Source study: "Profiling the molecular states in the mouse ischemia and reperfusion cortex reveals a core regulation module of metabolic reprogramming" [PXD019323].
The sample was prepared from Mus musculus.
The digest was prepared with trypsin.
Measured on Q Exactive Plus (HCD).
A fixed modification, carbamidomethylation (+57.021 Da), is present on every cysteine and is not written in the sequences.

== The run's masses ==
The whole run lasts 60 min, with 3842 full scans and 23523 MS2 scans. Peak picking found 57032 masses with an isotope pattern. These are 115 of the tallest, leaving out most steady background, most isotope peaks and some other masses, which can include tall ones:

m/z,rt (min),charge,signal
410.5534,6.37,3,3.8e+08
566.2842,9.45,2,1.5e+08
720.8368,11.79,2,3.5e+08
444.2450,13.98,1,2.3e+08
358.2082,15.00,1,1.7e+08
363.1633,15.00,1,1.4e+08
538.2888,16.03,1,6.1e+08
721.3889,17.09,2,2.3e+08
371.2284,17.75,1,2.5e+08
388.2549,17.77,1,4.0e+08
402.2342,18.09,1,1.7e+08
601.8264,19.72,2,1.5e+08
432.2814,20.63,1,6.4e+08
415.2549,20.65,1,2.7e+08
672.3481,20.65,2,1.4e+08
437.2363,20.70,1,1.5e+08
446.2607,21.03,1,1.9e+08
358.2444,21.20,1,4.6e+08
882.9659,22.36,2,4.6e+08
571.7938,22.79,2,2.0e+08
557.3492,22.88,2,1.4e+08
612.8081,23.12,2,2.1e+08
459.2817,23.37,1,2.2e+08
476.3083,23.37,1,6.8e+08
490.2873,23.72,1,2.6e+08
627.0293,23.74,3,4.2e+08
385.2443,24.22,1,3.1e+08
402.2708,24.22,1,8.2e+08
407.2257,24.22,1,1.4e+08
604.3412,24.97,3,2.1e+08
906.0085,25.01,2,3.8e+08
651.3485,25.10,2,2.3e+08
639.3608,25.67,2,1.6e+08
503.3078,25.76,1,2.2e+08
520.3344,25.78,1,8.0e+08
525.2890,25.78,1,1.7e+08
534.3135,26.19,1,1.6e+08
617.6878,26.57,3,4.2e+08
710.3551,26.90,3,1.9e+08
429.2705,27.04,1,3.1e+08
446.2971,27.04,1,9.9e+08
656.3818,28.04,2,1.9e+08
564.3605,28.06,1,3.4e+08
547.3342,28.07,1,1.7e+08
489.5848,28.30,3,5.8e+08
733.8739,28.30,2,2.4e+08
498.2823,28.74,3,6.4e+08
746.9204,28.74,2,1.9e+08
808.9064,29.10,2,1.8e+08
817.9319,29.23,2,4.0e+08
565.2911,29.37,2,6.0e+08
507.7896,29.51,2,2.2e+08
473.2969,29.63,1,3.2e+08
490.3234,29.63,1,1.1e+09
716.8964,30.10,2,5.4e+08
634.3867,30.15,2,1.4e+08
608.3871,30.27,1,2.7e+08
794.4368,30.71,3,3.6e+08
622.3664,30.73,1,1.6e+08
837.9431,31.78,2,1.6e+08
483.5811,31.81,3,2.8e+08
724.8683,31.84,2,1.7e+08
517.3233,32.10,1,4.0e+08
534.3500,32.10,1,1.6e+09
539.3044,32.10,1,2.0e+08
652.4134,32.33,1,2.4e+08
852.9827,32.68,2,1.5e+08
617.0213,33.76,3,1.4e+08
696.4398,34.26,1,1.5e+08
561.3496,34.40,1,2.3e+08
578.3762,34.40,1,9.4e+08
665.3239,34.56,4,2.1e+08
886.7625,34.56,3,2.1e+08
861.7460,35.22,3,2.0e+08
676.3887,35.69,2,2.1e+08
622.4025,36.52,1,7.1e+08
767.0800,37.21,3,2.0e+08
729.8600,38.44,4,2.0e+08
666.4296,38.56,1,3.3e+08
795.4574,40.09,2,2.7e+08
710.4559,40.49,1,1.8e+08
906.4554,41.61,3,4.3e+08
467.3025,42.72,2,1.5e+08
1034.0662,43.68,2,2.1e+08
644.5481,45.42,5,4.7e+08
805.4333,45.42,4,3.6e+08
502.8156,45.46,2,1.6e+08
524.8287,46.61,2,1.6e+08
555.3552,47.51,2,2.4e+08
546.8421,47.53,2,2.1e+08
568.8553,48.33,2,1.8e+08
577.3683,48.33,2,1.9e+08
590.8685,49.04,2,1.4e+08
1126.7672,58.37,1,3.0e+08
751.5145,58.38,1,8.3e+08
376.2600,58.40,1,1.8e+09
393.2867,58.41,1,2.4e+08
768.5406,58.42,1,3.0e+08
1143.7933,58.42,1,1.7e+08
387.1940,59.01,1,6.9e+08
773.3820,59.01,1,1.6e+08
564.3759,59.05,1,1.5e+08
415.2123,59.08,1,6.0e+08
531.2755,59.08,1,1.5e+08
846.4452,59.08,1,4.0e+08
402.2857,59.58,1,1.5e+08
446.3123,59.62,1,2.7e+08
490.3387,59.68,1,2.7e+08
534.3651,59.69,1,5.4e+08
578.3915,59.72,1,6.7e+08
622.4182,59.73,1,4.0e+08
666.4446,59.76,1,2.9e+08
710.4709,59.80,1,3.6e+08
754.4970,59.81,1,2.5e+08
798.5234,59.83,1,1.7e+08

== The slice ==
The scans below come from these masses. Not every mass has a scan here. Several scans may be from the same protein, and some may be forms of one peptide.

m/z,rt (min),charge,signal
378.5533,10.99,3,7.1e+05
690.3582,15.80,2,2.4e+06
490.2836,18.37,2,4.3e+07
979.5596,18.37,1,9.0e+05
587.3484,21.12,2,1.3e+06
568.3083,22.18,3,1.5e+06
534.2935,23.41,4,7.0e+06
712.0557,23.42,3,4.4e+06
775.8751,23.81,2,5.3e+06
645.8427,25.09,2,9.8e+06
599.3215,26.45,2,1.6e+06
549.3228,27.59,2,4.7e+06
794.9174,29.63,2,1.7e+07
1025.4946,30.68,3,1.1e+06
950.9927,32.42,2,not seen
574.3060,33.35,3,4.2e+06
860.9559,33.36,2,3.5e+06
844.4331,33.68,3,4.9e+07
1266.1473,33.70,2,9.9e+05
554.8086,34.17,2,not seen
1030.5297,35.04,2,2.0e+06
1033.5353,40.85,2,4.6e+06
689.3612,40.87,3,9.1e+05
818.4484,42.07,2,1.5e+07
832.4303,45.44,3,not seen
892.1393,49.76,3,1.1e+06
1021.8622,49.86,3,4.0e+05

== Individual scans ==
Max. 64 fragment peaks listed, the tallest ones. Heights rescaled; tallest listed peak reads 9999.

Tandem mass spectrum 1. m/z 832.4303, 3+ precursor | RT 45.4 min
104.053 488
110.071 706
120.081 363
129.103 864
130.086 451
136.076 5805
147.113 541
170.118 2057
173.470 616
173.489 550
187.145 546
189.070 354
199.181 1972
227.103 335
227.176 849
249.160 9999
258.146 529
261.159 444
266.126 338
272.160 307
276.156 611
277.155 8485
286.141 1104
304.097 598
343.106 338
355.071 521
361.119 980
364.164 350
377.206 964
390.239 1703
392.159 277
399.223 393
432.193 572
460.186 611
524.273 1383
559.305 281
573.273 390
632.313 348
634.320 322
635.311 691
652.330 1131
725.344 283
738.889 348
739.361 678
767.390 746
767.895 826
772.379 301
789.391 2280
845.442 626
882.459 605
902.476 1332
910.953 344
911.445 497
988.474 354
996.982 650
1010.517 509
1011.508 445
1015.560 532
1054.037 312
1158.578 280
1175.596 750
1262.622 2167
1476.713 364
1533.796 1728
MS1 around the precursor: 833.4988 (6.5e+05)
Peak identities: y1 +K (147.11), y2 +E (276.16), y3 +T (377.21), y4 +F (524.27), y5 +Q (652.33), y6 +H (789.39), y7 +L (902.48), y8 +L (1015.56), y9 +C (1175.60), y10 +S (1262.62), y11^2 +K[hydroxyisobutyryl] (738.89), y12^2 +G (767.39), y14^2 +GV (845.44), y15^2 +M (910.95), y17^2 +GD (996.98), b2 +YI (277.16), b3 +I (390.24), y1-H2O (129.10), y1-NH3 (130.09), y2-H2O (258.15), y5-H2O (634.32), y5-NH3 (635.31), y9-NH3 (1158.58), y17-NH3^2 (988.47), a2 (249.16), MG internal (189.07), II-CO internal (199.18), II internal (227.18), HQ internal (266.13), GK[hydroxyisobutyryl] internal (272.16), IGD internal (286.14), GDM internal (304.10), GDMG internal (361.12), IIGD internal (399.22), imm(M) (104.05), imm(H) (110.07), imm(F) (120.08), imm(Y) (136.08), y12^2 M+1 (767.90)
Ranked matches:
* YIIIGDMGVGK[hydroxyisobutyryl]SCLLHQFTEK | 90%
From: Ras-related protein Rab-14 (Rab14, Q91V41)

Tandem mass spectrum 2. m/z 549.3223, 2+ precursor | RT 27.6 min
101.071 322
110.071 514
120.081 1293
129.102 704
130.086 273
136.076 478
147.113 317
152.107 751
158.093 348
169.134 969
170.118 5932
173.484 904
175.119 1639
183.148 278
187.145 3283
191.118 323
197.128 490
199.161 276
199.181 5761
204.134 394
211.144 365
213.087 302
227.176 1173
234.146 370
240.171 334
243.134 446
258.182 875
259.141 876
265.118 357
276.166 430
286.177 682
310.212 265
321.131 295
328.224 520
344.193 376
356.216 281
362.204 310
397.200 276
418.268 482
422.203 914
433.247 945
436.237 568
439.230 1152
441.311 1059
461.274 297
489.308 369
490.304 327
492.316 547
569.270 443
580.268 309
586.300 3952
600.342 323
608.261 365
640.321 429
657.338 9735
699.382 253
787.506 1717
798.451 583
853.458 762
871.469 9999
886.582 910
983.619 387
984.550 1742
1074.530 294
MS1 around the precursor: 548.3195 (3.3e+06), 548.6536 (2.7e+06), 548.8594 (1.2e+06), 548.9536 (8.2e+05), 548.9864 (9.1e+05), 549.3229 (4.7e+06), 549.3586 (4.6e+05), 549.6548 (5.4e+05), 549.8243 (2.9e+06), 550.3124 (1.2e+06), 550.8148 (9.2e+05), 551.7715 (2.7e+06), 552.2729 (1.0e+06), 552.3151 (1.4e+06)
Peak identities: y1 +R (175.12), y2 +T (276.17), y3 +Y (439.23), y4 +F (586.30), y5 +A (657.34), y6 +K[hydroxyisobutyryl] (871.47), y6^2 (436.24), y7 +L (984.55), b2 +LL (227.18), b3 +K[hydroxyisobutyryl] (441.31), y1-NH3 (158.09), y2-NH3 (259.14), y3-NH3 (422.20), y4-NH3 (569.27), y6-H2O (853.46), a2 (199.18), K[hydroxyisobutyryl]A-CO internal (258.18), YT internal (265.12), K[hydroxyisobutyryl]A internal (286.18), LK[hydroxyisobutyryl] internal (328.22), K[hydroxyisobutyryl]AF internal (433.25), imm(F) (120.08), imm(Y) (136.08)
Ranked matches:
* LLK[hydroxyisobutyryl]AFYTR | 90%
From: Isoleucine--tRNA ligase, mitochondrial (Iars2, Q8BIJ6)

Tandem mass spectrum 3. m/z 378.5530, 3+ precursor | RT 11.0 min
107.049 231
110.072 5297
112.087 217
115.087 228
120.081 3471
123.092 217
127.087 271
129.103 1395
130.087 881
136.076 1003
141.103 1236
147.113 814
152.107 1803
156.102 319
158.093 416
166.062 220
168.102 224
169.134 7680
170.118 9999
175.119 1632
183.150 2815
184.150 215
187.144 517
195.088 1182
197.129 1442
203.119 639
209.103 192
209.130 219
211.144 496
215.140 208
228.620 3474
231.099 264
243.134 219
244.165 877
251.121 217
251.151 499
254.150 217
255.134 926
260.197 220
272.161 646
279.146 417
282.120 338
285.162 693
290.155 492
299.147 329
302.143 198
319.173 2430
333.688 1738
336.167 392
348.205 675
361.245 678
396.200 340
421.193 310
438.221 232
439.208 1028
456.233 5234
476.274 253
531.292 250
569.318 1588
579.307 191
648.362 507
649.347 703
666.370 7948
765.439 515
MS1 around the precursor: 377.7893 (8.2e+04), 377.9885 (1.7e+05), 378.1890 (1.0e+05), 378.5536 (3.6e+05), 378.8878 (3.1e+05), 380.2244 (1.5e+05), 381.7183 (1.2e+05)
Peak identities: y1 +R (175.12), y3 +GS (319.17), y4 +H (456.23), y4^2 (228.62), y5 +I (569.32), y5^2 (285.16), y6 +P (666.37), y6^2 (333.69), y7 +V (765.44), b2 +GK[hydroxyisobutyryl] (272.16), y1-NH3 (158.09), y3-NH3 (302.14), y4-H2O (438.22), y4-NH3 (439.21), y6-H2O (648.36), y6-NH3 (649.35), b2-H2O (254.15), b2-NH3 (255.13), a2 (244.17), PV-CO internal (169.13), PI-CO internal (183.15), HG internal (195.09), PV internal (197.13), PI internal (211.14), IH internal (251.15), HGS internal (282.12), PIH internal (348.21), imm(H) (110.07), imm(R-NH3) (112.09)
Ranked matches:
* GK[hydroxyisobutyryl]PVPIHGSR | 90%
From: 2',3'-cyclic-nucleotide 3'-phosphodiesterase (Cnp, P16330)

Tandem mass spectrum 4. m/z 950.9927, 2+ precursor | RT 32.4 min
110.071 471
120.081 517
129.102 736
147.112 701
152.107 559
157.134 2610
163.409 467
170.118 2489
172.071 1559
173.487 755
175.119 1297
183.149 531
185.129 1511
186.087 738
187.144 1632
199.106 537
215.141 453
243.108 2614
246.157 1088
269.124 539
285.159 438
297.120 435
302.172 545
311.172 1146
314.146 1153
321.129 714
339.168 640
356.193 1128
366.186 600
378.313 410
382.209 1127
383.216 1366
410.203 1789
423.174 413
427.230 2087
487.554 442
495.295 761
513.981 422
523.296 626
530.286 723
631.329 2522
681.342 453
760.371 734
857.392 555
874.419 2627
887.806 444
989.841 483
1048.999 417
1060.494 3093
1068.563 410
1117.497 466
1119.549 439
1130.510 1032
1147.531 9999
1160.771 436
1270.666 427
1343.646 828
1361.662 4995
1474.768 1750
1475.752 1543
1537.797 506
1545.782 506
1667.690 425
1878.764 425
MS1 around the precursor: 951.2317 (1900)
Peak identities: y1 +R (175.12), y2 +A (246.16), y3 +H (383.22), y4 +F (530.29), y5 +T (631.33), y6 +E (760.37), y7 +N (874.42), y8 +W (1060.49), y9 +S (1147.53), y10 +K[hydroxyisobutyryl] (1361.66), y10^2 (681.34), y12 +AL (1545.78), b2 +AI (185.13), b4 +GN (356.19), b5 +A (427.23), y3-NH3 (366.19), y7-NH3 (857.39), y9-NH3 (1130.51), y10-H2O (1343.65), b4-NH3 (339.17), b5-NH3 (410.20), a2 (157.13), GN internal (172.07), NA internal (186.09), GNA internal (243.11), IGN internal (285.16), K[hydroxyisobutyryl]S internal (302.17), imm(H) (110.07), imm(F) (120.08)
Ranked matches:
* AIGNALK[hydroxyisobutyryl]SWNETFHAR | 90%
From: ATP synthase peripheral stalk subunit d, mitochondrial (Atp5pd, Q9DCX2)

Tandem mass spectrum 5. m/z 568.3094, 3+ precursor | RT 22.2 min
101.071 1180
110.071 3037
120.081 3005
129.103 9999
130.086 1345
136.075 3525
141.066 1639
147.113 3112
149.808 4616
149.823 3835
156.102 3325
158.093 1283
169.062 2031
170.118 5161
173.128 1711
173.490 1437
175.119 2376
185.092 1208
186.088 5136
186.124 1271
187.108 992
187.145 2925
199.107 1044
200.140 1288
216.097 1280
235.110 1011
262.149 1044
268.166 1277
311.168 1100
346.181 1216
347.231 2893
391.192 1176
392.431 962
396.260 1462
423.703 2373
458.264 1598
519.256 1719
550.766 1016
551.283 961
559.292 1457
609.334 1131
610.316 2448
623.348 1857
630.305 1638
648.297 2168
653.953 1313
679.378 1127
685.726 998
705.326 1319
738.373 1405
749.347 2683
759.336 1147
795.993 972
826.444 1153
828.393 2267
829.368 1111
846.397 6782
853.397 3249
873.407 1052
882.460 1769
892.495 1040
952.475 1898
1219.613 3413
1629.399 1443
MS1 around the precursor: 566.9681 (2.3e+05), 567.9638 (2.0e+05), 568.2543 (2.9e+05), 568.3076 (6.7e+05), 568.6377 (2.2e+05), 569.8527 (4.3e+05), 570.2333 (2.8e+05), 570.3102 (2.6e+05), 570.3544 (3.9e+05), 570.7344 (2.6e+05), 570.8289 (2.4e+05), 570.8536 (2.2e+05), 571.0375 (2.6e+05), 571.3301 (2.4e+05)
Peak identities: y1 +K (147.11), y2 +K[Lactyl] (347.23), y4 +FE (623.35), y5 +D (738.37), y6 +D (853.40), y7 +V (952.48), y10 +PGL (1219.61), y10^2 (610.32), b2 +AN (186.09), y1-H2O (129.10), y1-NH3 (130.09), y3-H2O (458.26), b2-NH3 (169.06), b7-NH3^2 (311.17), a2 (158.09), PGL internal (268.17), VAKP internal (396.26), imm(F) (120.08)
Ranked matches:
* ANVAKPGLVDDFEK[Lactyl]K | 90%
From: ATP synthase peripheral stalk subunit d, mitochondrial (Atp5pd, Q9DCX2)

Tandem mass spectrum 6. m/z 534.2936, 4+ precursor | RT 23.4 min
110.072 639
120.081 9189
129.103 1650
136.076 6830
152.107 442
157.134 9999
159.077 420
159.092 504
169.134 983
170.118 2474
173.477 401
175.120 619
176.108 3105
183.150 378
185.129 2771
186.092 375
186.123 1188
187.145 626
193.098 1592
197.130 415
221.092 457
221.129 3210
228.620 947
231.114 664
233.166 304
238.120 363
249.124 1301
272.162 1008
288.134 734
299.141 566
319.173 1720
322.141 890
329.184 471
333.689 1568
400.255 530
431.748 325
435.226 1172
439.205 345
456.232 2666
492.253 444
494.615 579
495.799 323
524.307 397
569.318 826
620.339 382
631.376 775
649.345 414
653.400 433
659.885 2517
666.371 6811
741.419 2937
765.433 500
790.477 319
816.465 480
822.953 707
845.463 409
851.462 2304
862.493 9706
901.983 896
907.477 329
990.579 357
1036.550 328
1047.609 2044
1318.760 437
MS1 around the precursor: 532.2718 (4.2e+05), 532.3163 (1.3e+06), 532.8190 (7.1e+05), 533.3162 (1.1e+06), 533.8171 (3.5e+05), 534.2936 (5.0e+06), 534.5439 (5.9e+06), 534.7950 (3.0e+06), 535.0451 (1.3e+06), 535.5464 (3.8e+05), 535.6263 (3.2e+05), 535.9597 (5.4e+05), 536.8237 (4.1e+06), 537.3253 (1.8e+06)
Compared with scan 3, the neutral mass is about 1000.51 Da heavier. The peaks in common include scan 3's y1, y3, y4, y4^2, y5, y6, y6^2 and y7.
Peak identities: y1 +R (175.12), y3 +GS (319.17), y4 +H (456.23), y4^2 (228.62), y5 +I (569.32), y6 +P (666.37), y6^2 (333.69), y7 +V (765.43), y8 +P (862.49), y8^2 (431.75), y9 +K (990.58), y9^2 (495.80), y10 +G (1047.61), y10^2 (524.31), y11^2 +K[hydroxyisobutyryl] (631.38), y12 +G (1318.76), y12^2 (659.89), y13^2 +Y (741.42), y13^3 (494.62), y14^2 +Y (822.95), y15^2 +G (851.46), y16^2 +T (901.98), b2 +AI (185.13), y4-NH3 (439.21), y6-NH3 (649.35), y8-NH3 (845.46), a2 (157.13), TG internal (159.08), PV-CO internal (169.13), GK internal (186.12), GY-CO internal (193.10), PV internal (197.13), GY internal (221.09), FT-CO internal (221.13), FT-H2O internal (231.11), FT internal (249.12), GK[hydroxyisobutyryl] internal (272.16), TGY internal (322.14), GK[hydroxyisobutyryl]G internal (329.18), K[hydroxyisobutyryl]GK internal (400.26), YGK[hydroxyisobutyryl] internal (435.23), imm(H) (110.07), imm(F) (120.08), imm(Y) (136.08)
Ranked matches:
* AIFTGYYGK[hydroxyisobutyryl]GKPVPIHGSR | 90%
From: 2',3'-cyclic-nucleotide 3'-phosphodiesterase (Cnp, P16330)

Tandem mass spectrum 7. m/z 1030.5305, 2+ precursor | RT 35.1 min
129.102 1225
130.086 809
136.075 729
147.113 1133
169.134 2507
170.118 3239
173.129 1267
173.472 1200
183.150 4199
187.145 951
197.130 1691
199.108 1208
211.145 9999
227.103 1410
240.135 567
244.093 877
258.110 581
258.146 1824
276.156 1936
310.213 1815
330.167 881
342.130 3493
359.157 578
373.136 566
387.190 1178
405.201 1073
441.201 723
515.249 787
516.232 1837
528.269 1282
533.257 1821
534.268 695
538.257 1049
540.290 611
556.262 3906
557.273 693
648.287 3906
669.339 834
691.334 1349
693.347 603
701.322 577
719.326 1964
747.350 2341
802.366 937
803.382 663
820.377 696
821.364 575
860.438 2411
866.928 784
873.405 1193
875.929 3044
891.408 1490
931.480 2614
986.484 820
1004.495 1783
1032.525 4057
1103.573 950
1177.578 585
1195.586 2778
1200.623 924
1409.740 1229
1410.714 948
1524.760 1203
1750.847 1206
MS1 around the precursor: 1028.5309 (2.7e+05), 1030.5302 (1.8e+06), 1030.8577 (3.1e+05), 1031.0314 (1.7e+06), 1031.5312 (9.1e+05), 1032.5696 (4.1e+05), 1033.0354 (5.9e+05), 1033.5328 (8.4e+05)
Peak identities: y1 +K (147.11), y2 +E (276.16), y3 +E (405.20), y4 +Q (533.26), y5 +D (648.29), y6 +V (747.35), y7 +L (860.44), y8 +A (931.48), y9 +T (1032.53), y10 +Y (1195.59), y11 +K[hydroxyisobutyryl] (1409.74), y12 +D (1524.76), y14 +PE (1750.85), y14^2 (875.93), b2 +IP (211.15), b3 +V (310.21), b10 (1200.62), y1-H2O (129.10), y1-NH3 (130.09), y2-H2O (258.15), y3-H2O (387.19), y4-H2O (515.25), y4-NH3 (516.23), y10-H2O (1177.58), y14-H2O^2 (866.93), a2 (183.15), PV-CO internal (169.13), PV internal (197.13), PE-CO internal (199.11), PE internal (227.10), DQ internal (244.09), QE internal (258.11), DK[hydroxyisobutyryl] internal (330.17), PED internal (342.13), DQE internal (373.14), VPED internal (441.20), PVPED internal (538.26), PEDK[hydroxyisobutyryl] internal (556.26), PEDK[hydroxyisobutyryl]Y internal (719.33), PEDK[hydroxyisobutyryl]YT internal (820.38), imm(Y) (136.08)
Ranked matches:
* IPVPEDK[hydroxyisobutyryl]YTALVDQEEK | 90%
From: ATP synthase peripheral stalk subunit d, mitochondrial (Atp5pd, Q9DCX2)

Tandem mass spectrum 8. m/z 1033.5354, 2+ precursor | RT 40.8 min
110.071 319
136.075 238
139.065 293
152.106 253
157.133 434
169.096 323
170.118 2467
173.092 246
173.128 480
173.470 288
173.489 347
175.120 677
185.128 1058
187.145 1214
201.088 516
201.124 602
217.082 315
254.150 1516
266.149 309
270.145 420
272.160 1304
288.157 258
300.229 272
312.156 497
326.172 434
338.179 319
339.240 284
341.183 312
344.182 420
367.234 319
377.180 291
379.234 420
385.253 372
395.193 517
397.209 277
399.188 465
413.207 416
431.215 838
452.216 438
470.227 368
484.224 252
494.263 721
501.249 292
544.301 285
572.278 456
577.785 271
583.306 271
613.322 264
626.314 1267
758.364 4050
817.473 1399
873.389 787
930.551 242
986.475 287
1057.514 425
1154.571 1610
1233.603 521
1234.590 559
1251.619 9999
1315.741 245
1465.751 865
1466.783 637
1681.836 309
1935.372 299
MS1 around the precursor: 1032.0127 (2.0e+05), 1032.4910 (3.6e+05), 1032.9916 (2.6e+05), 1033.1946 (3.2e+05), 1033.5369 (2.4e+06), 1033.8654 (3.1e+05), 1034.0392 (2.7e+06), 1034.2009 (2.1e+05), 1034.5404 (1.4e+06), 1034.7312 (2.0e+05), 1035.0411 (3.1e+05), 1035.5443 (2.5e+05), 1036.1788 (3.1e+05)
Peak identities: y1 +R (175.12), y2 +Y (338.18), y3 +Y (501.25), y4 +A (572.28), y5 +W (758.36), y6 +D (873.39), y7 +I (986.48), y8 +A (1057.51), y9 +P (1154.57), y9^2 (577.79), y10 +P (1251.62), y10^2 (626.31), y11 +K[hydroxyisobutyryl] (1465.75), y13 +SE (1681.84), b2 +LA (185.13), b3 +S (272.16), y3-NH3 (484.22), y10-H2O (1233.60), y10-NH3 (1234.59), b3-H2O (254.15), b4-H2O (367.23), b6-H2O (583.31), a2 (157.13), PA internal (169.10), SL-CO internal (173.13), SL internal (201.12), SE internal (217.08), PPA internal (266.15), SLS-H2O internal (270.15), SLS internal (288.16), EK[hydroxyisobutyryl]-H2O internal (326.17), EK[hydroxyisobutyryl] internal (344.18), PPAI internal (379.23), PAID internal (397.21), SEK[hydroxyisobutyryl]-H2O internal (413.21), SEK[hydroxyisobutyryl] internal (431.22), PPAID internal (494.26), LSEK[hydroxyisobutyryl] internal (544.30), imm(Y) (136.08)
Ranked matches:
* LASLSEK[hydroxyisobutyryl]PPAIDWAYYR | 90%
From: ATP synthase peripheral stalk subunit d, mitochondrial (Atp5pd, Q9DCX2)

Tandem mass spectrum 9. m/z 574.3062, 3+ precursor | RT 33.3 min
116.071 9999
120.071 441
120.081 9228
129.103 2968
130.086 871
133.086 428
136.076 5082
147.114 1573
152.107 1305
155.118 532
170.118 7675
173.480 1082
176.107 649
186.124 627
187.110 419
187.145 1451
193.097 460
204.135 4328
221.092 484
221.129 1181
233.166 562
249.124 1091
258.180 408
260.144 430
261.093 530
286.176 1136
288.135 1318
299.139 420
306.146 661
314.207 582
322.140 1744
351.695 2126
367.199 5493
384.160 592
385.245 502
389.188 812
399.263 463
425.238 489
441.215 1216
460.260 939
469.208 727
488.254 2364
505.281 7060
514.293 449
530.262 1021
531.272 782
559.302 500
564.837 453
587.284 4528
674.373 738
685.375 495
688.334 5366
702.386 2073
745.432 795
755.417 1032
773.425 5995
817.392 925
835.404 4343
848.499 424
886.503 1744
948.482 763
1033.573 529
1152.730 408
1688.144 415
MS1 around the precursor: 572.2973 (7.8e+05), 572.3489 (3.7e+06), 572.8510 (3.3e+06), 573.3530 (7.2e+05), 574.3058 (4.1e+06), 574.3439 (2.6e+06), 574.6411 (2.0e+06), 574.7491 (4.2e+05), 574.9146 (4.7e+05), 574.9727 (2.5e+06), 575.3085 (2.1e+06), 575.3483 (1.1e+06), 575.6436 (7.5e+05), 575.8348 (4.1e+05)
Peak identities: y1 +K (147.11), y2 +G (204.14), y3 +Y (367.20), y4 +Y (530.26), y5 +G (587.28), y6 +T (688.33), y7 +F (835.40), y8 +I (948.48), b2 +KM (260.14), b3 +E (389.19), b4 +V (488.25), b5 +K[hydroxyisobutyryl] (702.39), b5^2 (351.70), b6 +A (773.43), b7 +I (886.50), b8 +F (1033.57), y1-H2O (129.10), y1-NH3 (130.09), y2-H2O (186.12), y2-NH3 (187.11), y7-H2O (817.39), b6-H2O (755.42), b9-NH3^2 (559.30), a4 (460.26), a6 (745.43), GY-CO internal (193.10), GY internal (221.09), FT-CO internal (221.13), FT internal (249.12), K[hydroxyisobutyryl]A-CO internal (258.18), ME internal (261.09), K[hydroxyisobutyryl]A internal (286.18), FTG-H2O internal (288.14), FTG internal (306.15), VK[hydroxyisobutyryl] internal (314.21), TGY internal (322.14), GYY internal (384.16), VK[hydroxyisobutyryl]A internal (385.25), K[hydroxyisobutyryl]AI internal (399.26), FTGY internal (469.21), imm(F) (120.08), imm(Y) (136.08)
Ranked matches:
* KMEVK[hydroxyisobutyryl]AIFTGYYGK | 90%
From: 2',3'-cyclic-nucleotide 3'-phosphodiesterase (Cnp, P16330)

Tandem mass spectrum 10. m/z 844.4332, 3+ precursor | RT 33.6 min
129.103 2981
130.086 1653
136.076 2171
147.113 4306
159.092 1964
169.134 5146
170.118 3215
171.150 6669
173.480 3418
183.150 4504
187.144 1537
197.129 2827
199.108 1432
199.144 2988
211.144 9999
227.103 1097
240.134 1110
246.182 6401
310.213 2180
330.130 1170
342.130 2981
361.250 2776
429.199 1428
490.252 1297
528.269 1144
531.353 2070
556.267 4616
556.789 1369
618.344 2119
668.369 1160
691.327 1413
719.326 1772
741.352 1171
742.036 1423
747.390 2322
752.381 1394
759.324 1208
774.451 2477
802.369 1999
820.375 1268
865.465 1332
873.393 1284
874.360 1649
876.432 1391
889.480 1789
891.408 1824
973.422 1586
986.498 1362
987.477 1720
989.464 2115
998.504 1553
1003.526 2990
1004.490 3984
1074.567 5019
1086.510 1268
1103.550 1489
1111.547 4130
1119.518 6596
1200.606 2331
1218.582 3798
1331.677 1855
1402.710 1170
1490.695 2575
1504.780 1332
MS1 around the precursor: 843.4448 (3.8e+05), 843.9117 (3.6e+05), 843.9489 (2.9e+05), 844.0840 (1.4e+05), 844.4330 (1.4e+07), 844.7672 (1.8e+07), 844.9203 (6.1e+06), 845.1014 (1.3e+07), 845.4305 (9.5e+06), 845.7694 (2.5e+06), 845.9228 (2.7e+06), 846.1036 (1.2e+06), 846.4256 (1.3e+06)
Against scan 7, the neutral mass is about 471.23 Da heavier. The peaks in common include that scan's b2, b3, b10 and y1. Shifted by that mass: that scan's y2 to 747.39 (y6 here), y3 to 876.43 (y7 here), y4 to 1004.49 (y8 here), y5 to 1119.52 (y9 here), y6 to 1218.58 (y10 here).
Peak identities: y1 +K (147.11), y2 +V (246.18), y4 +ED (490.25), y5 +K (618.34), y6 +E (747.39), y7 +E (876.43), y8 +Q (1004.49), y9 +D (1119.52), y10 +V (1218.58), y11 +L (1331.68), y12 +A (1402.71), y13^2 +T (752.38), y18^2 (1111.55), b2 +IP (211.14), b3 +V (310.21), b7 (865.47), b10 +YTA (1200.61), y1-H2O (129.10), y1-NH3 (130.09), a2 (183.15), PV-CO internal (169.13), PV internal (197.13), PE-CO internal (199.11), PE internal (227.10), PED internal (342.13), PEDK[hydroxyisobutyryl]Y internal (719.33), PEDK[hydroxyisobutyryl]YT internal (820.38), imm(Y) (136.08)
Ranked matches:
* IPVPEDK[hydroxyisobutyryl]YTALVDQEEKEDVK | 85%
* something unlisted | 15%
From: ATP synthase peripheral stalk subunit d, mitochondrial (Atp5pd, Q9DCX2)

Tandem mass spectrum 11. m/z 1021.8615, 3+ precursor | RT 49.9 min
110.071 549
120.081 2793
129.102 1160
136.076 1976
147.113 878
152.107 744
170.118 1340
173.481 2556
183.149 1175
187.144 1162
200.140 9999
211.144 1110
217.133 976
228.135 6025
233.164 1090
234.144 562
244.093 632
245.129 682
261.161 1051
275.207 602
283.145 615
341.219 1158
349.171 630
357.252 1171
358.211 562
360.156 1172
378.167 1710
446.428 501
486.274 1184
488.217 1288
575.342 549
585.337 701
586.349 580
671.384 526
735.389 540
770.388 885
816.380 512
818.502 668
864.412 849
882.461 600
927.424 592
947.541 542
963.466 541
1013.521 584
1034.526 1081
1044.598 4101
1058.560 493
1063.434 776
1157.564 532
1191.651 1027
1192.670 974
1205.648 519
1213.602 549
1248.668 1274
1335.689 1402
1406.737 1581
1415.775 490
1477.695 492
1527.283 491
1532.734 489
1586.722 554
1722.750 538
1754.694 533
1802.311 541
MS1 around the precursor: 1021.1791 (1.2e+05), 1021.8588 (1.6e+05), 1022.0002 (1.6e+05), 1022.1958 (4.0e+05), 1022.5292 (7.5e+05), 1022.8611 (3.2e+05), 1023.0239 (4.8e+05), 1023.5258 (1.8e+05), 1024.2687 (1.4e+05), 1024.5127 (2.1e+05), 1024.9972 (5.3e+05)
Peak identities: y1 +K (147.11), y2 +K (275.21), y6 (818.50), y7 +E (947.54), y8 +P (1044.60), y9 +F (1191.65), b2 +NI (228.14), b3 +I (341.22), b5 +PF (585.34), y1-H2O (129.10), y11-H2O (1415.78), a2 (200.14), IPF internal (358.21), PFD internal (360.16), PFDQ internal (488.22), PETK[hydroxyisobutyryl]LD internal (770.39), imm(F) (120.08)
Ranked matches:
* NIIPFDQMTIDDLNEIFPETK[hydroxyisobutyryl]LDKK | 40%
* something unlisted | 60%
From: ATP synthase peripheral stalk subunit d, mitochondrial (Atp5pd, Q9DCX2), if the peptide is right

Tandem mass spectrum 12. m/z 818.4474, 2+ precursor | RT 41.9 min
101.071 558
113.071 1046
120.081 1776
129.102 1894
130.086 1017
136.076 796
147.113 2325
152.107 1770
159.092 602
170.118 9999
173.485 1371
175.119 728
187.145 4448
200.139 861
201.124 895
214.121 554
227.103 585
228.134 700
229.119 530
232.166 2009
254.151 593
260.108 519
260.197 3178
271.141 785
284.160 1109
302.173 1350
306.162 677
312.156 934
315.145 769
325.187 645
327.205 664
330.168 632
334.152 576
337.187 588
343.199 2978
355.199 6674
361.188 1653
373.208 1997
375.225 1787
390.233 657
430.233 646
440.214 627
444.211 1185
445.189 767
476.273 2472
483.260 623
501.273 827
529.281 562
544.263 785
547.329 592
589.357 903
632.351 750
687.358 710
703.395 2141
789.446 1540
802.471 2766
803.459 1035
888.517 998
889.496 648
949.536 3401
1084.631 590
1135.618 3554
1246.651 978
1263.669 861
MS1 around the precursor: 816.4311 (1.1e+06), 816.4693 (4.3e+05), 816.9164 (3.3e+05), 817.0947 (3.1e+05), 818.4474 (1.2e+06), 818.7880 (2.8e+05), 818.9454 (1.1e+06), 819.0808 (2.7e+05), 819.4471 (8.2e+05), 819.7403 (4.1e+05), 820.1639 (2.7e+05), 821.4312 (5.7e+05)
Peak identities: y1 +K (147.11), y2 +I (260.20), y3 +D (375.23), y4 +T (476.27), y5 +I (589.36), y6 +N (703.40), y7 +V (802.47), y8 +F (949.54), y9 +W (1135.62), y10 +Q (1263.67), y10^2 (632.35), b3 +ASK[hydroxyisobutyryl] (373.21), b4 +Q (501.27), b5 +W (687.36), y1-H2O (129.10), y1-NH3 (130.09), y6-H2O^2 (343.20), y10-NH3 (1246.65), b3-H2O (355.20), b4-H2O (483.26), NI-CO internal (200.14), DI-CO internal (201.12), VN internal (214.12), NI internal (228.13), DI internal (229.12), SK[hydroxyisobutyryl]-H2O internal (284.16), SK[hydroxyisobutyryl] internal (302.17), ITD-H2O internal (312.16), QW internal (315.15), VNI internal (327.21), ITD internal (330.17), FVN internal (361.19), SK[hydroxyisobutyryl]Q internal (430.23), NITD internal (444.21), K[hydroxyisobutyryl]QW internal (529.28), imm(Q) (101.07), imm(F) (120.08), imm(W) (159.09)
Ranked matches:
* ASK[hydroxyisobutyryl]QWFVNITDIK | 90%
From: Isoleucine--tRNA ligase, mitochondrial (Iars2, Q8BIJ6)

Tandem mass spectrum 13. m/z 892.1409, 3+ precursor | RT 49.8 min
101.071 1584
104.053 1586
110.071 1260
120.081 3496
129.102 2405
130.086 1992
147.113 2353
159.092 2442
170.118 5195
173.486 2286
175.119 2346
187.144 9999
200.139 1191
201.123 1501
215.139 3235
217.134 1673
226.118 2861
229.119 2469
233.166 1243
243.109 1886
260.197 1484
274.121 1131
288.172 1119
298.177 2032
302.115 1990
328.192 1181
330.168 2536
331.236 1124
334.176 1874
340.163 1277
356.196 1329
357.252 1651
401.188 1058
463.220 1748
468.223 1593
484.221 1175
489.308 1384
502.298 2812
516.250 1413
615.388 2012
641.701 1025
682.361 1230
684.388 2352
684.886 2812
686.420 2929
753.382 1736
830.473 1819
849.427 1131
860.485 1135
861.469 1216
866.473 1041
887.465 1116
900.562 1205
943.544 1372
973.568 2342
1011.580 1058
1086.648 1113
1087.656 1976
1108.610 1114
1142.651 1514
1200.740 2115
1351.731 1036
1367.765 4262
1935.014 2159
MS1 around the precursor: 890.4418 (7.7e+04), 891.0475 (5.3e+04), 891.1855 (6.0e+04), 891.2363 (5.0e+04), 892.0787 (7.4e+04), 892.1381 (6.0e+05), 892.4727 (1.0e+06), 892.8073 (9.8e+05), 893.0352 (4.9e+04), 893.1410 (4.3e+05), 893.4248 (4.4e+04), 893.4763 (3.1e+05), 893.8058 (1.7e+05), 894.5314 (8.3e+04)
Peak identities: y1 +K (147.11), y2 +L (260.20), y3 +A (331.24), y5 +GN (502.30), y6 +I (615.39), y7 +A (686.42), y8 +K[hydroxyisobutyryl] (900.56), y10 +NQ (1142.65), y12 +PQ (1367.77), y12^2 (684.39), b2 +TI (215.14), b3 +D (330.17), b4 +W (516.25), b7 +VSF (849.43), y1-H2O (129.10), y1-NH3 (130.09), y9-NH3 (1011.58), a2 (187.14), ID-CO internal (201.12), PQ internal (226.12), ID internal (229.12), QN internal (243.11), DW-CO internal (274.12), DW internal (302.12), VSF internal (334.18), PQN internal (340.16), AIGN internal (356.20), SFVE internal (463.22), PQNQ internal (468.22), imm(Q) (101.07), imm(M) (104.05), imm(F) (120.08), imm(W) (159.09), y12^2 M+1 (684.89)
Ranked matches:
* TIDWVSFVEVMPQNQK[hydroxyisobutyryl]AIGNALK | 90%
From: ATP synthase peripheral stalk subunit d, mitochondrial (Atp5pd, Q9DCX2)

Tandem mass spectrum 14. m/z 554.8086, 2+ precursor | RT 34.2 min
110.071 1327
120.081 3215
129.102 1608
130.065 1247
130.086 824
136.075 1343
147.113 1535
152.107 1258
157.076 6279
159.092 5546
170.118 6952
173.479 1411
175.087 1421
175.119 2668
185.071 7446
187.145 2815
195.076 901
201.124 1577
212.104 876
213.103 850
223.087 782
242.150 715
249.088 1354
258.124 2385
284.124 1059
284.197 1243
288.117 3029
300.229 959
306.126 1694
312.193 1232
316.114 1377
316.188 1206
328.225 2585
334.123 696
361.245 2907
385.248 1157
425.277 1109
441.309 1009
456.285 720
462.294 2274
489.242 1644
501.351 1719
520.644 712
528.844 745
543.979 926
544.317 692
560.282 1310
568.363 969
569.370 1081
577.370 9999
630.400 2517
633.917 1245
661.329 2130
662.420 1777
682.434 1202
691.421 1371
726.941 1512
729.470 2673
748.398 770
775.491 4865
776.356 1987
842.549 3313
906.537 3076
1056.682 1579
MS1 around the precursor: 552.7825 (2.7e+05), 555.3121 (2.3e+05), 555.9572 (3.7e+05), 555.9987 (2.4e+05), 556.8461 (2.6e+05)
Peak identities: y1 +K (147.11), y2 +K[hydroxyisobutyryl] (361.25), y3 +T (462.29), y5 +SL (662.42), y6 +L (775.49), b2 +WM[Oxidation] (334.12), y1-H2O (129.10), y1-NH3 (130.09), b2-H2O (316.11), a2 (306.13), imm(W) (159.09)
Ranked matches:
* WM[Oxidation]LSLTK[hydroxyisobutyryl]K | 55%
* W[Oxidation]MLSLTK[hydroxyisobutyryl]K | 30%
Same sequence; the site is what is uncertain.
From: 2',3'-cyclic-nucleotide 3'-phosphodiesterase (Cnp, P16330)

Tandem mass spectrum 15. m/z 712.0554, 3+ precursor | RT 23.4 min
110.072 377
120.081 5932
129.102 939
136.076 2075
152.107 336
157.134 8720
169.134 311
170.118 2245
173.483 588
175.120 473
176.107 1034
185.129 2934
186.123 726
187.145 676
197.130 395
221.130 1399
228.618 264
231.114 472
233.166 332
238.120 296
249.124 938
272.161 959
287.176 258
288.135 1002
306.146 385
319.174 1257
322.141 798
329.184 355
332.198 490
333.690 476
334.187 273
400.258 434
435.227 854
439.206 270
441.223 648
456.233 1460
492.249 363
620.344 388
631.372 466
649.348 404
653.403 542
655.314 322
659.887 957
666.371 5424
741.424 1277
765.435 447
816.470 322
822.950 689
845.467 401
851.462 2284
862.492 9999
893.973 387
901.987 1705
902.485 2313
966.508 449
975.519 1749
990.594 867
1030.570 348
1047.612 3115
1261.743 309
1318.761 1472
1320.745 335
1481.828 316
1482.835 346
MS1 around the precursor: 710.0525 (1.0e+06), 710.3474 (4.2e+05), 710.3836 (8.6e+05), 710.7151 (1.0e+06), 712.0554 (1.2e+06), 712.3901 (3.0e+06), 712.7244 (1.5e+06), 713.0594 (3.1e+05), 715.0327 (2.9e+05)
Same neutral mass as scan 6, at another charge and at about the same time. Recurring here: that scan's y10, y11^2, y12, y12^2, y13^2, y14^2, y15^2 and y16^2.
Peak identities: y1 +R (175.12), y3 +GS (319.17), y4 +H (456.23), y4^2 (228.62), y6 +PI (666.37), y6^2 (333.69), y7 +V (765.44), y8 +P (862.49), y9 +K (990.59), y10 +G (1047.61), y11 +K[hydroxyisobutyryl] (1261.74), y11^2 (631.37), y12 +G (1318.76), y12^2 (659.89), y13 +Y (1481.83), y13^2 (741.42), y14^2 +Y (822.95), y15^2 +G (851.46), y16^2 +T (901.99), y17^2 +F (975.52), b2 +AI (185.13), b3 +F (332.20), y4-NH3 (439.21), y6-NH3 (649.35), y8-NH3 (845.47), y17-H2O^2 (966.51), a2 (157.13), PV-CO internal (169.13), GK internal (186.12), PV internal (197.13), FT-CO internal (221.13), FT-H2O internal (231.11), FT internal (249.12), GK[hydroxyisobutyryl] internal (272.16), FTG-H2O internal (288.14), FTG internal (306.15), TGY internal (322.14), GK[hydroxyisobutyryl]G internal (329.18), K[hydroxyisobutyryl]GK internal (400.26), YGK[hydroxyisobutyryl] internal (435.23), YGK[hydroxyisobutyryl]G internal (492.25), imm(H) (110.07), imm(F) (120.08), imm(Y) (136.08), y16^2 M+1 (902.49), y13 M+1 (1482.84)
Ranked matches:
* AIFTGYYGK[hydroxyisobutyryl]GKPVPIHGSR | 90%
From: 2',3'-cyclic-nucleotide 3'-phosphodiesterase (Cnp, P16330)

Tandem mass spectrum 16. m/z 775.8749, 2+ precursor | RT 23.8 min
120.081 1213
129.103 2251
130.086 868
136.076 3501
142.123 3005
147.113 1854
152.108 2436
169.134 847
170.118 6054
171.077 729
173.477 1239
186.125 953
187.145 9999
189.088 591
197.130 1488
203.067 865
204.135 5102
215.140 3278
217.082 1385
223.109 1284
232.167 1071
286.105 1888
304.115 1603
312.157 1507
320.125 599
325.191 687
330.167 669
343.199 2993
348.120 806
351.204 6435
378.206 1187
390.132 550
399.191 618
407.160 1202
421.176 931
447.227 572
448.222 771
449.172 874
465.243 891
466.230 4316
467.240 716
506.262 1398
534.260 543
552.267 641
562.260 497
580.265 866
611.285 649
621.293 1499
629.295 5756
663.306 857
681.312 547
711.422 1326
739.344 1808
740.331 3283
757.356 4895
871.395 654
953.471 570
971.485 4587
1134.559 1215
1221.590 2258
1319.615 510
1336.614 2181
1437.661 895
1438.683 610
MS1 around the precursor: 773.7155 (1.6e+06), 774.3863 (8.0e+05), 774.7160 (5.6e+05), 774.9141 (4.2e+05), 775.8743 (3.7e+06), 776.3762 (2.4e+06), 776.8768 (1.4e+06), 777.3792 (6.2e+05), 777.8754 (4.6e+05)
Peak identities: y1 +K (147.11), y2 +G (204.14), y3 +F (351.20), y4 +D (466.23), y5 +Y (629.30), y6 +Q (757.36), y7 +K[hydroxyisobutyryl] (971.49), y8 +Y (1134.56), y9 +S (1221.59), y10 +D (1336.61), y11 +T (1437.66), b2 +IT (215.14), b3 +D (330.17), b5 +SY (580.27), y1-H2O (129.10), y1-NH3 (130.09), y2-H2O (186.13), y4-H2O (448.22), y6-H2O (739.34), y6-NH3 (740.33), y7-H2O (953.47), b2-H2O (197.13), b3-H2O (312.16), b4-H2O (399.19), b5-H2O (562.26), b8-H2O^2 (534.26), a2 (187.15), a5 (552.27), TD-CO internal (189.09), DS internal (203.07), TD internal (217.08), TDS-H2O internal (286.11), TDS internal (304.12), DFG internal (320.13), K[hydroxyisobutyryl]Q internal (343.20), YK[hydroxyisobutyryl] internal (378.21), QYD internal (407.16), YK[hydroxyisobutyryl]Q internal (506.26), K[hydroxyisobutyryl]QYD internal (621.29), imm(F) (120.08), imm(Y) (136.08)
Ranked matches:
* ITDSYK[hydroxyisobutyryl]QYDFGK | 90%
From: Isoleucine--tRNA ligase, mitochondrial (Iars2, Q8BIJ6)

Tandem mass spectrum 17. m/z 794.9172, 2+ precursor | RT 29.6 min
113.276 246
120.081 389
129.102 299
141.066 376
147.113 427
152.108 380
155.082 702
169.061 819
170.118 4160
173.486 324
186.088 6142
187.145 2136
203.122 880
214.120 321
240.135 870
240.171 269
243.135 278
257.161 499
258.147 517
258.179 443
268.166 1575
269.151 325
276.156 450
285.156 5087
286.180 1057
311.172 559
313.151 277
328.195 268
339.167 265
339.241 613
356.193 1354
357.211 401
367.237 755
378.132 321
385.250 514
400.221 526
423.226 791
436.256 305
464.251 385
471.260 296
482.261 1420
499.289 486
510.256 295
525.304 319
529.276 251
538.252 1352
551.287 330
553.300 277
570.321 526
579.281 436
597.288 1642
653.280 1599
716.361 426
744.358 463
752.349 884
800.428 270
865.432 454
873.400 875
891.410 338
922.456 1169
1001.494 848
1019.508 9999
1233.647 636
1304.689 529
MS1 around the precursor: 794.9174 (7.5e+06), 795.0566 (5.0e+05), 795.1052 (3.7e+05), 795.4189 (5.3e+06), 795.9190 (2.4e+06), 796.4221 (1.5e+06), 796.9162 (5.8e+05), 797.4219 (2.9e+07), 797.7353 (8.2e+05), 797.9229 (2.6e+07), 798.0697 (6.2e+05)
Peak identities: y1 +K (147.11), y2 +E (276.16), y3 +F (423.23), y4 +D (538.25), y5 +D (653.28), y6 +V (752.35), y7 +L (865.43), y8 +G (922.46), y9 +P (1019.51), y9^2 (510.26), y10 +K[hydroxyisobutyryl] (1233.65), y11 +A (1304.69), b2 +AN (186.09), b3 +V (285.16), b4 +A (356.19), b5 +K[hydroxyisobutyryl] (570.32), y1-H2O (129.10), y2-H2O (258.15), y9-H2O (1001.49), b2-NH3 (169.06), b4-NH3 (339.17), b5-NH3 (553.30), a3 (257.16), PG internal (155.08), NV internal (214.12), PGL internal (268.17), PGLV internal (367.24), DDF internal (378.13), PGLVD internal (482.26), NVAK[hydroxyisobutyryl] internal (499.29), PGLVDD internal (597.29), imm(F) (120.08)
Ranked matches:
* ANVAK[hydroxyisobutyryl]PGLVDDFEK | 90%
From: ATP synthase peripheral stalk subunit d, mitochondrial (Atp5pd, Q9DCX2)

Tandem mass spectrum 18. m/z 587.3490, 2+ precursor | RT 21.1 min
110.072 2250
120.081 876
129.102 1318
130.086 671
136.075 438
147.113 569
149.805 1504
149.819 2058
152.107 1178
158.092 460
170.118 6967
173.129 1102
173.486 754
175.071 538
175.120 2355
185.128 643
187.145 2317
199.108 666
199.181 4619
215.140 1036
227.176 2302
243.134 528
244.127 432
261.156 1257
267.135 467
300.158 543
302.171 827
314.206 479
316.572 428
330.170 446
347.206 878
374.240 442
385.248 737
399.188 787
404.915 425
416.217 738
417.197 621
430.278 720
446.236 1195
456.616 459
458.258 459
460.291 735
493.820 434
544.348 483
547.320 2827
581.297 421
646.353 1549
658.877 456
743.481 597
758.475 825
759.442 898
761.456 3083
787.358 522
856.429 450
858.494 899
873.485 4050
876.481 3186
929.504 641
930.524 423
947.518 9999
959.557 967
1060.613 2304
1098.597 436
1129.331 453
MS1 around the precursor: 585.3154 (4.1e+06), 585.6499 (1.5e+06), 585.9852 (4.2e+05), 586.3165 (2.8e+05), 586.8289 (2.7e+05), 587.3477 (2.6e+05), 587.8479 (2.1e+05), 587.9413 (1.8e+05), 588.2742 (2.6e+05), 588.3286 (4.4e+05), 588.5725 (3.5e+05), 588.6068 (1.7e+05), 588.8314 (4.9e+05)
Peak identities: y1 +R (175.12), y3 +AT (347.21), y4 +L (460.29), y5 +S (547.32), y6 +K[hydroxyisobutyryl] (761.46), y7 +D (876.48), y8 +A (947.52), y9 +L (1060.61), b2 +IL (227.18), y1-NH3 (158.09), y8-H2O (929.50), a2 (199.18), LAD internal (300.16), DK[hydroxyisobutyryl]S-H2O internal (399.19), DK[hydroxyisobutyryl]S internal (417.20)
Ranked matches:
* ILADK[hydroxyisobutyryl]SLATR | 90%
From: 26S proteasome non-ATPase regulatory subunit 10 (Psmd10, Q9Z2X2)

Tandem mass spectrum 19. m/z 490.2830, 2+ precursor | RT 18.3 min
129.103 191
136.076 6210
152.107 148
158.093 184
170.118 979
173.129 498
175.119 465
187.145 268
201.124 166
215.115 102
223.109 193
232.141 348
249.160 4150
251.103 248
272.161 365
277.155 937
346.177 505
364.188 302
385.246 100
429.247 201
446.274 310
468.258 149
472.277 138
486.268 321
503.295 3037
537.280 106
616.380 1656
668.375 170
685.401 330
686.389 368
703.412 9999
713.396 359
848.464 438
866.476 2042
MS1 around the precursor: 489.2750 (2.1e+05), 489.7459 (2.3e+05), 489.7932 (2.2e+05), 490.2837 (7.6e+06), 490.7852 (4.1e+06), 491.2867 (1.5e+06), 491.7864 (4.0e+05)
Peak identities: y1 +R (175.12), y2 +G (232.14), y3 +K[hydroxyisobutyryl] (446.27), y4 +G (503.30), y5 +L (616.38), y6 +S (703.41), y7 +Y (866.48), b2 +LY (277.16), b3 +S (364.19), y1-NH3 (158.09), y2-NH3 (215.12), y3-NH3 (429.25), y4-NH3 (486.27), y6-H2O (685.40), y6-NH3 (686.39), y7-H2O (848.46), b3-H2O (346.18), a2 (249.16), SL-CO internal (173.13), SL internal (201.12), YS-CO internal (223.11), YS internal (251.10), GK[hydroxyisobutyryl] internal (272.16), LGK[hydroxyisobutyryl] internal (385.25), SLGK[hydroxyisobutyryl] internal (472.28), imm(Y) (136.08)
Ranked matches:
* LYSLGK[hydroxyisobutyryl]GR | 90%
From: 2',3'-cyclic-nucleotide 3'-phosphodiesterase (Cnp, P16330)

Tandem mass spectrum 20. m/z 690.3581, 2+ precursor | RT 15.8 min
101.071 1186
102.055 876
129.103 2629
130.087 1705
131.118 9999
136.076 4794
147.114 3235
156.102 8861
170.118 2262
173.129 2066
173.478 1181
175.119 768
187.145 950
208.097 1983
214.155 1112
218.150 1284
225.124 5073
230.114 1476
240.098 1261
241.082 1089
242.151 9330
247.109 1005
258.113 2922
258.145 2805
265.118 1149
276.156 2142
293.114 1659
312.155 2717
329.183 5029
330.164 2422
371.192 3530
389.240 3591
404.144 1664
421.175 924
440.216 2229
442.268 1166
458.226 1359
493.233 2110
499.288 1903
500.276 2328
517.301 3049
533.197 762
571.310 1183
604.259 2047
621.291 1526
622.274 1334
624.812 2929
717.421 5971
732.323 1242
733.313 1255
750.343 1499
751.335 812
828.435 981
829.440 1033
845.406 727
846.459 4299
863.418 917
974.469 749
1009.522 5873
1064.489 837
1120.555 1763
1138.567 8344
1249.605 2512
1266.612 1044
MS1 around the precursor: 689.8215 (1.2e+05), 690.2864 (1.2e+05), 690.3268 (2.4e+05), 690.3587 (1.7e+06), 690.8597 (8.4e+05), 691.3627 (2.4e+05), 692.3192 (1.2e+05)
Peak identities: y1 +K (147.11), y2 +E (276.16), y3 +L (389.24), y4 +Q (517.30), y5 +K[Lactyl] (717.42), y6 +E (846.46), y7 +Y (1009.52), y8 +E (1138.57), y9 +Q (1266.61), b2 +IQ (242.15), b3 +E (371.19), b6 +YEK[Lactyl] (863.42), y1-H2O (129.10), y1-NH3 (130.09), y2-H2O (258.15), y4-H2O (499.29), y4-NH3 (500.28), y6-NH3 (829.44), y8-H2O (1120.56), y9-NH3 (1249.61), y9-H2O^2 (624.81), b2-NH3 (225.12), b6-H2O (845.41), a2 (214.16), EY-CO internal (265.12), EY internal (293.11), EK[Lactyl]-H2O internal (312.16), K[Lactyl]Q internal (329.18), EK[Lactyl] internal (330.16), QEY internal (421.18), EK[Lactyl]Q-H2O internal (440.22), K[Lactyl]QL internal (442.27), EK[Lactyl]Q internal (458.23), YEK[Lactyl] internal (493.23), EK[Lactyl]QL internal (571.31), YEK[Lactyl]Q internal (621.29), EYEK[Lactyl] internal (622.27), imm(Q) (101.07), imm(E) (102.06), imm(Y) (136.08)
Ranked matches:
* IQEYEK[Lactyl]QLEK | 90%
From: ATP synthase peripheral stalk subunit d, mitochondrial (Atp5pd, Q9DCX2)

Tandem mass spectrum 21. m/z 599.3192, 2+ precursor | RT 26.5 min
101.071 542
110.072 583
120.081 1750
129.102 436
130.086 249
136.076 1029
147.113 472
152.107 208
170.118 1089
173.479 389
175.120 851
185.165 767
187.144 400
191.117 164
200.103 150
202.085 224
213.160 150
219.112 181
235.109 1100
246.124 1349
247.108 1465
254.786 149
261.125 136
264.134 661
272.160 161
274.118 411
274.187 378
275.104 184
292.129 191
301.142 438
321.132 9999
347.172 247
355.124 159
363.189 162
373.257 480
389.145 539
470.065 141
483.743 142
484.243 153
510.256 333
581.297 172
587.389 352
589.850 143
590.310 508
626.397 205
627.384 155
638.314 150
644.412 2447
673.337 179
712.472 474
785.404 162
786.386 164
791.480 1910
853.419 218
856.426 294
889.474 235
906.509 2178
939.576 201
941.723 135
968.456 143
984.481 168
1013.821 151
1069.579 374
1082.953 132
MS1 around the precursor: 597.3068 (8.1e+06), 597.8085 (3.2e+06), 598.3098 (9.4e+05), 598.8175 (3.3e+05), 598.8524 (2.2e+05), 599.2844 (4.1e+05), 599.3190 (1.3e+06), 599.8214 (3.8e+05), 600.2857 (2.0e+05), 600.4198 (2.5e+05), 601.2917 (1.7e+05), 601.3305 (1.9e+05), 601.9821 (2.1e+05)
Peak identities: y1 +R (175.12), y2 +V (274.19), y3 +V (373.26), y4 +K[hydroxyisobutyryl] (587.39), y5 +G (644.41), y6 +F (791.48), y7 +D (906.51), y8 +Y (1069.58), b2 +QY (292.13), y5-NH3 (627.38), y7-NH3 (889.47), b2-H2O (274.12), b2-NH3 (275.10), b3-H2O (389.15), a1 (101.07), a2 (264.13), prec-H2O^2 (590.31), imm(F) (120.08), imm(Y) (136.08)
Ranked matches:
* QYDFGK[hydroxyisobutyryl]VVR | 90%
From: Isoleucine--tRNA ligase, mitochondrial (Iars2, Q8BIJ6)

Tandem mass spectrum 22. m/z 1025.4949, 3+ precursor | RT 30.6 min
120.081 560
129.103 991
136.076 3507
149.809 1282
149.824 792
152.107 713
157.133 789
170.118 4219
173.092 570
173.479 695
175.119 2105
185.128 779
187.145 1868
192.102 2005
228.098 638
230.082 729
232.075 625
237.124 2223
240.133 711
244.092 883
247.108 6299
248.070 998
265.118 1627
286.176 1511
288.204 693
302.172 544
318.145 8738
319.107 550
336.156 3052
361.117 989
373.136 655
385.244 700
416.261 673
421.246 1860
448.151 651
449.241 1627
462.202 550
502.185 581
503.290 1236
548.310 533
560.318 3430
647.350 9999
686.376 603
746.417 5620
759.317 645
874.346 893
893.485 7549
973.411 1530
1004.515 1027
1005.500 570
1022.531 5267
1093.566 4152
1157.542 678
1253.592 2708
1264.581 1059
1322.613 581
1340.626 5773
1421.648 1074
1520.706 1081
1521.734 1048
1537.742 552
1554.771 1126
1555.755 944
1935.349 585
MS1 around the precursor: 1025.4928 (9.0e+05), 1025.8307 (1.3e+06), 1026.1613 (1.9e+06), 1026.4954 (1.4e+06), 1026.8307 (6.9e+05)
Peak identities: y1 +R (175.12), y2 +L (288.20), y3 +Q (416.26), y4 +S (503.29), y5 +G (560.32), y6 +S (647.35), y7 +V (746.42), y8 +F (893.49), y9 +E (1022.53), y10 +A (1093.57), y11 +C (1253.59), y12 +S (1340.63), y13 +K[hydroxyisobutyryl] (1554.77), b2 +YT (265.12), b3 +A (336.16), b4 +L (449.24), b5 +V (548.31), b12 (1421.65), b13 +V (1520.71), y9-H2O (1004.52), y9-NH3 (1005.50), y12-H2O (1322.61), y13-NH3 (1537.74), b2-H2O (247.11), b3-H2O (318.15), a2 (237.12), a4 (421.25), AL-CO internal (157.13), TA internal (173.09), AL internal (185.13), CA internal (232.08), DQ internal (244.09), SC internal (248.07), TAL internal (286.18), K[hydroxyisobutyryl]S internal (302.17), SCA internal (319.11), CAE internal (361.12), DQE internal (373.14), TALV internal (385.24), SCAE internal (448.15), K[hydroxyisobutyryl]SC internal (462.20), imm(F) (120.08), imm(Y) (136.08)
Ranked matches:
* YTALVDQEEKEDVK[hydroxyisobutyryl]SCAEFVSGSQLR | 90%
From: ATP synthase peripheral stalk subunit d, mitochondrial (Atp5pd, Q9DCX2)

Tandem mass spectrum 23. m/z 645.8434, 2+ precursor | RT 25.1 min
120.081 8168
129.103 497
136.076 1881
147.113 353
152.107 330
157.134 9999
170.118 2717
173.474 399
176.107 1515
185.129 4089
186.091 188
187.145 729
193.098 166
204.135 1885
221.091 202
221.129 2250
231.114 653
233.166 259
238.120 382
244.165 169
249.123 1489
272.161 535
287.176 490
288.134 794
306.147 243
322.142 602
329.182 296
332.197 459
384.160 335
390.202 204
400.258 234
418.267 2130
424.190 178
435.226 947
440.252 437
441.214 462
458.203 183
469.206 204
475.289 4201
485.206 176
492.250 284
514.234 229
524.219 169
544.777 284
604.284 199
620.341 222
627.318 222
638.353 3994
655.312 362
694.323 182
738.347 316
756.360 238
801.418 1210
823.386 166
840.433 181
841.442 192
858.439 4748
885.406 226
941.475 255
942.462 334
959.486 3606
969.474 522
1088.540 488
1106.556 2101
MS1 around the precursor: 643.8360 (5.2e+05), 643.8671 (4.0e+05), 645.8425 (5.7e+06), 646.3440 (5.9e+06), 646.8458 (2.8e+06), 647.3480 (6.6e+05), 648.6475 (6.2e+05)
Against scan 15, this peptide measures about 843.47 Da lighter. Recurring here: scan 15's b2 and b3. Shifted by that mass: scan 15's y10 to 204.14 (y2 here), y11 to 418.27 (y3 here), y12 to 475.29 (y4 here), y13 to 638.35 (y5 here).
Peak identities: y1 +K (147.11), y2 +G (204.14), y3 +K[hydroxyisobutyryl] (418.27), y4 +G (475.29), y5 +Y (638.35), y6 +Y (801.42), y7 +G (858.44), y8 +T (959.49), y9 +F (1106.56), b2 +AI (185.13), b3 +F (332.20), y1-H2O (129.10), y3-H2O (400.26), y8-H2O (941.48), y8-NH3 (942.46), y9-H2O (1088.54), y9-H2O^2 (544.78), a2 (157.13), GY-CO internal (193.10), GY internal (221.09), FT-CO internal (221.13), FT-H2O internal (231.11), GK[hydroxyisobutyryl]-CO internal (244.17), FT internal (249.12), GK[hydroxyisobutyryl] internal (272.16), FTG-H2O internal (288.13), FTG internal (306.15), TGY internal (322.14), GK[hydroxyisobutyryl]G internal (329.18), GYY internal (384.16), YGK[hydroxyisobutyryl] internal (435.23), FTGY internal (469.21), TGYY internal (485.21), YGK[hydroxyisobutyryl]G internal (492.25), imm(F) (120.08), imm(Y) (136.08)
Ranked matches:
* AIFTGYYGK[hydroxyisobutyryl]GK | 90%
From: 2',3'-cyclic-nucleotide 3'-phosphodiesterase (Cnp, P16330)

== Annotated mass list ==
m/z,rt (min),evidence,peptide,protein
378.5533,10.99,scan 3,GK[hydroxyisobutyryl]PVPIHGSR,Cnp
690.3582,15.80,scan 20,IQEYEK[Lactyl]QLEK,Atp5pd
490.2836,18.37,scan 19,LYSLGK[hydroxyisobutyryl]GR,Cnp
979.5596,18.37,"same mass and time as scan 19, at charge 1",LYSLGK[hydroxyisobutyryl]GR,Cnp
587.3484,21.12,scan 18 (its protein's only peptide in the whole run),ILADK[hydroxyisobutyryl]SLATR,Psmd10 (rests on one peptide)
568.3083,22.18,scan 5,ANVAKPGLVDDFEK[Lactyl]K,Atp5pd
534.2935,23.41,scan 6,AIFTGYYGK[hydroxyisobutyryl]GKPVPIHGSR,Cnp
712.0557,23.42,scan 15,AIFTGYYGK[hydroxyisobutyryl]GKPVPIHGSR,Cnp
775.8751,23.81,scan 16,ITDSYK[hydroxyisobutyryl]QYDFGK,Iars2
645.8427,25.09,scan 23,AIFTGYYGK[hydroxyisobutyryl]GK,Cnp
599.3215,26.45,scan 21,QYDFGK[hydroxyisobutyryl]VVR,Iars2
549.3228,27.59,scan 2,LLK[hydroxyisobutyryl]AFYTR,Iars2
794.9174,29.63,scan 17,ANVAK[hydroxyisobutyryl]PGLVDDFEK,Atp5pd
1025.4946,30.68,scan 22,YTALVDQEEKEDVK[hydroxyisobutyryl]SCAEFVSGSQLR,Atp5pd
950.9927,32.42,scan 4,AIGNALK[hydroxyisobutyryl]SWNETFHAR,Atp5pd
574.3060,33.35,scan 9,KMEVK[hydroxyisobutyryl]AIFTGYYGK,Cnp
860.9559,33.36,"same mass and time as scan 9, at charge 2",KMEVK[hydroxyisobutyryl]AIFTGYYGK,Cnp
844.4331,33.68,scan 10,IPVPEDK[hydroxyisobutyryl]YTALVDQEEKEDVK,Atp5pd
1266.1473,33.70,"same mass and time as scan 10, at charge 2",IPVPEDK[hydroxyisobutyryl]YTALVDQEEKEDVK,Atp5pd
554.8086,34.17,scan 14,WM[Oxidation]LSLTK[hydroxyisobutyryl]K (site uncertain),Cnp
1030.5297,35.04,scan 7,IPVPEDK[hydroxyisobutyryl]YTALVDQEEK,Atp5pd
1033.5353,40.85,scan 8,LASLSEK[hydroxyisobutyryl]PPAIDWAYYR,Atp5pd
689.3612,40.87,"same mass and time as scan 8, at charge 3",LASLSEK[hydroxyisobutyryl]PPAIDWAYYR,Atp5pd
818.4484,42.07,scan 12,ASK[hydroxyisobutyryl]QWFVNITDIK,Iars2
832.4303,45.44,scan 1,YIIIGDMGVGK[hydroxyisobutyryl]SCLLHQFTEK,Rab14
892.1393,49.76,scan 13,TIDWVSFVEVMPQNQK[hydroxyisobutyryl]AIGNALK,Atp5pd
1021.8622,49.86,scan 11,NIIPFDQMTIDDLNEIFPETK[hydroxyisobutyryl]LDKK (only a guess),"Atp5pd, if the peptide is right"

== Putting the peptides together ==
- Scans 2, 12, 16 and 21: 4 peptides of Isoleucine--tRNA ligase, mitochondrial (Iars2, Q8BIJ6). These scans cover residues 477-489 and 770-792 of its 1012 residues.
- Scans 3, 6, 9, 14, 15, 19 and 23: 6 peptides of 2',3'-cyclic-nucleotide 3'-phosphodiesterase (Cnp, P16330). These scans cover residues 371-409 of its 420 residues.
- Scans 4, 5, 7, 8, 10, 13, 17, 20 and 22: 9 peptides of ATP synthase peripheral stalk subunit d, mitochondrial (Atp5pd, Q9DCX2). These scans cover residues 10-73 and 79-121 of its 161 residues. Scan 11 may belong here too.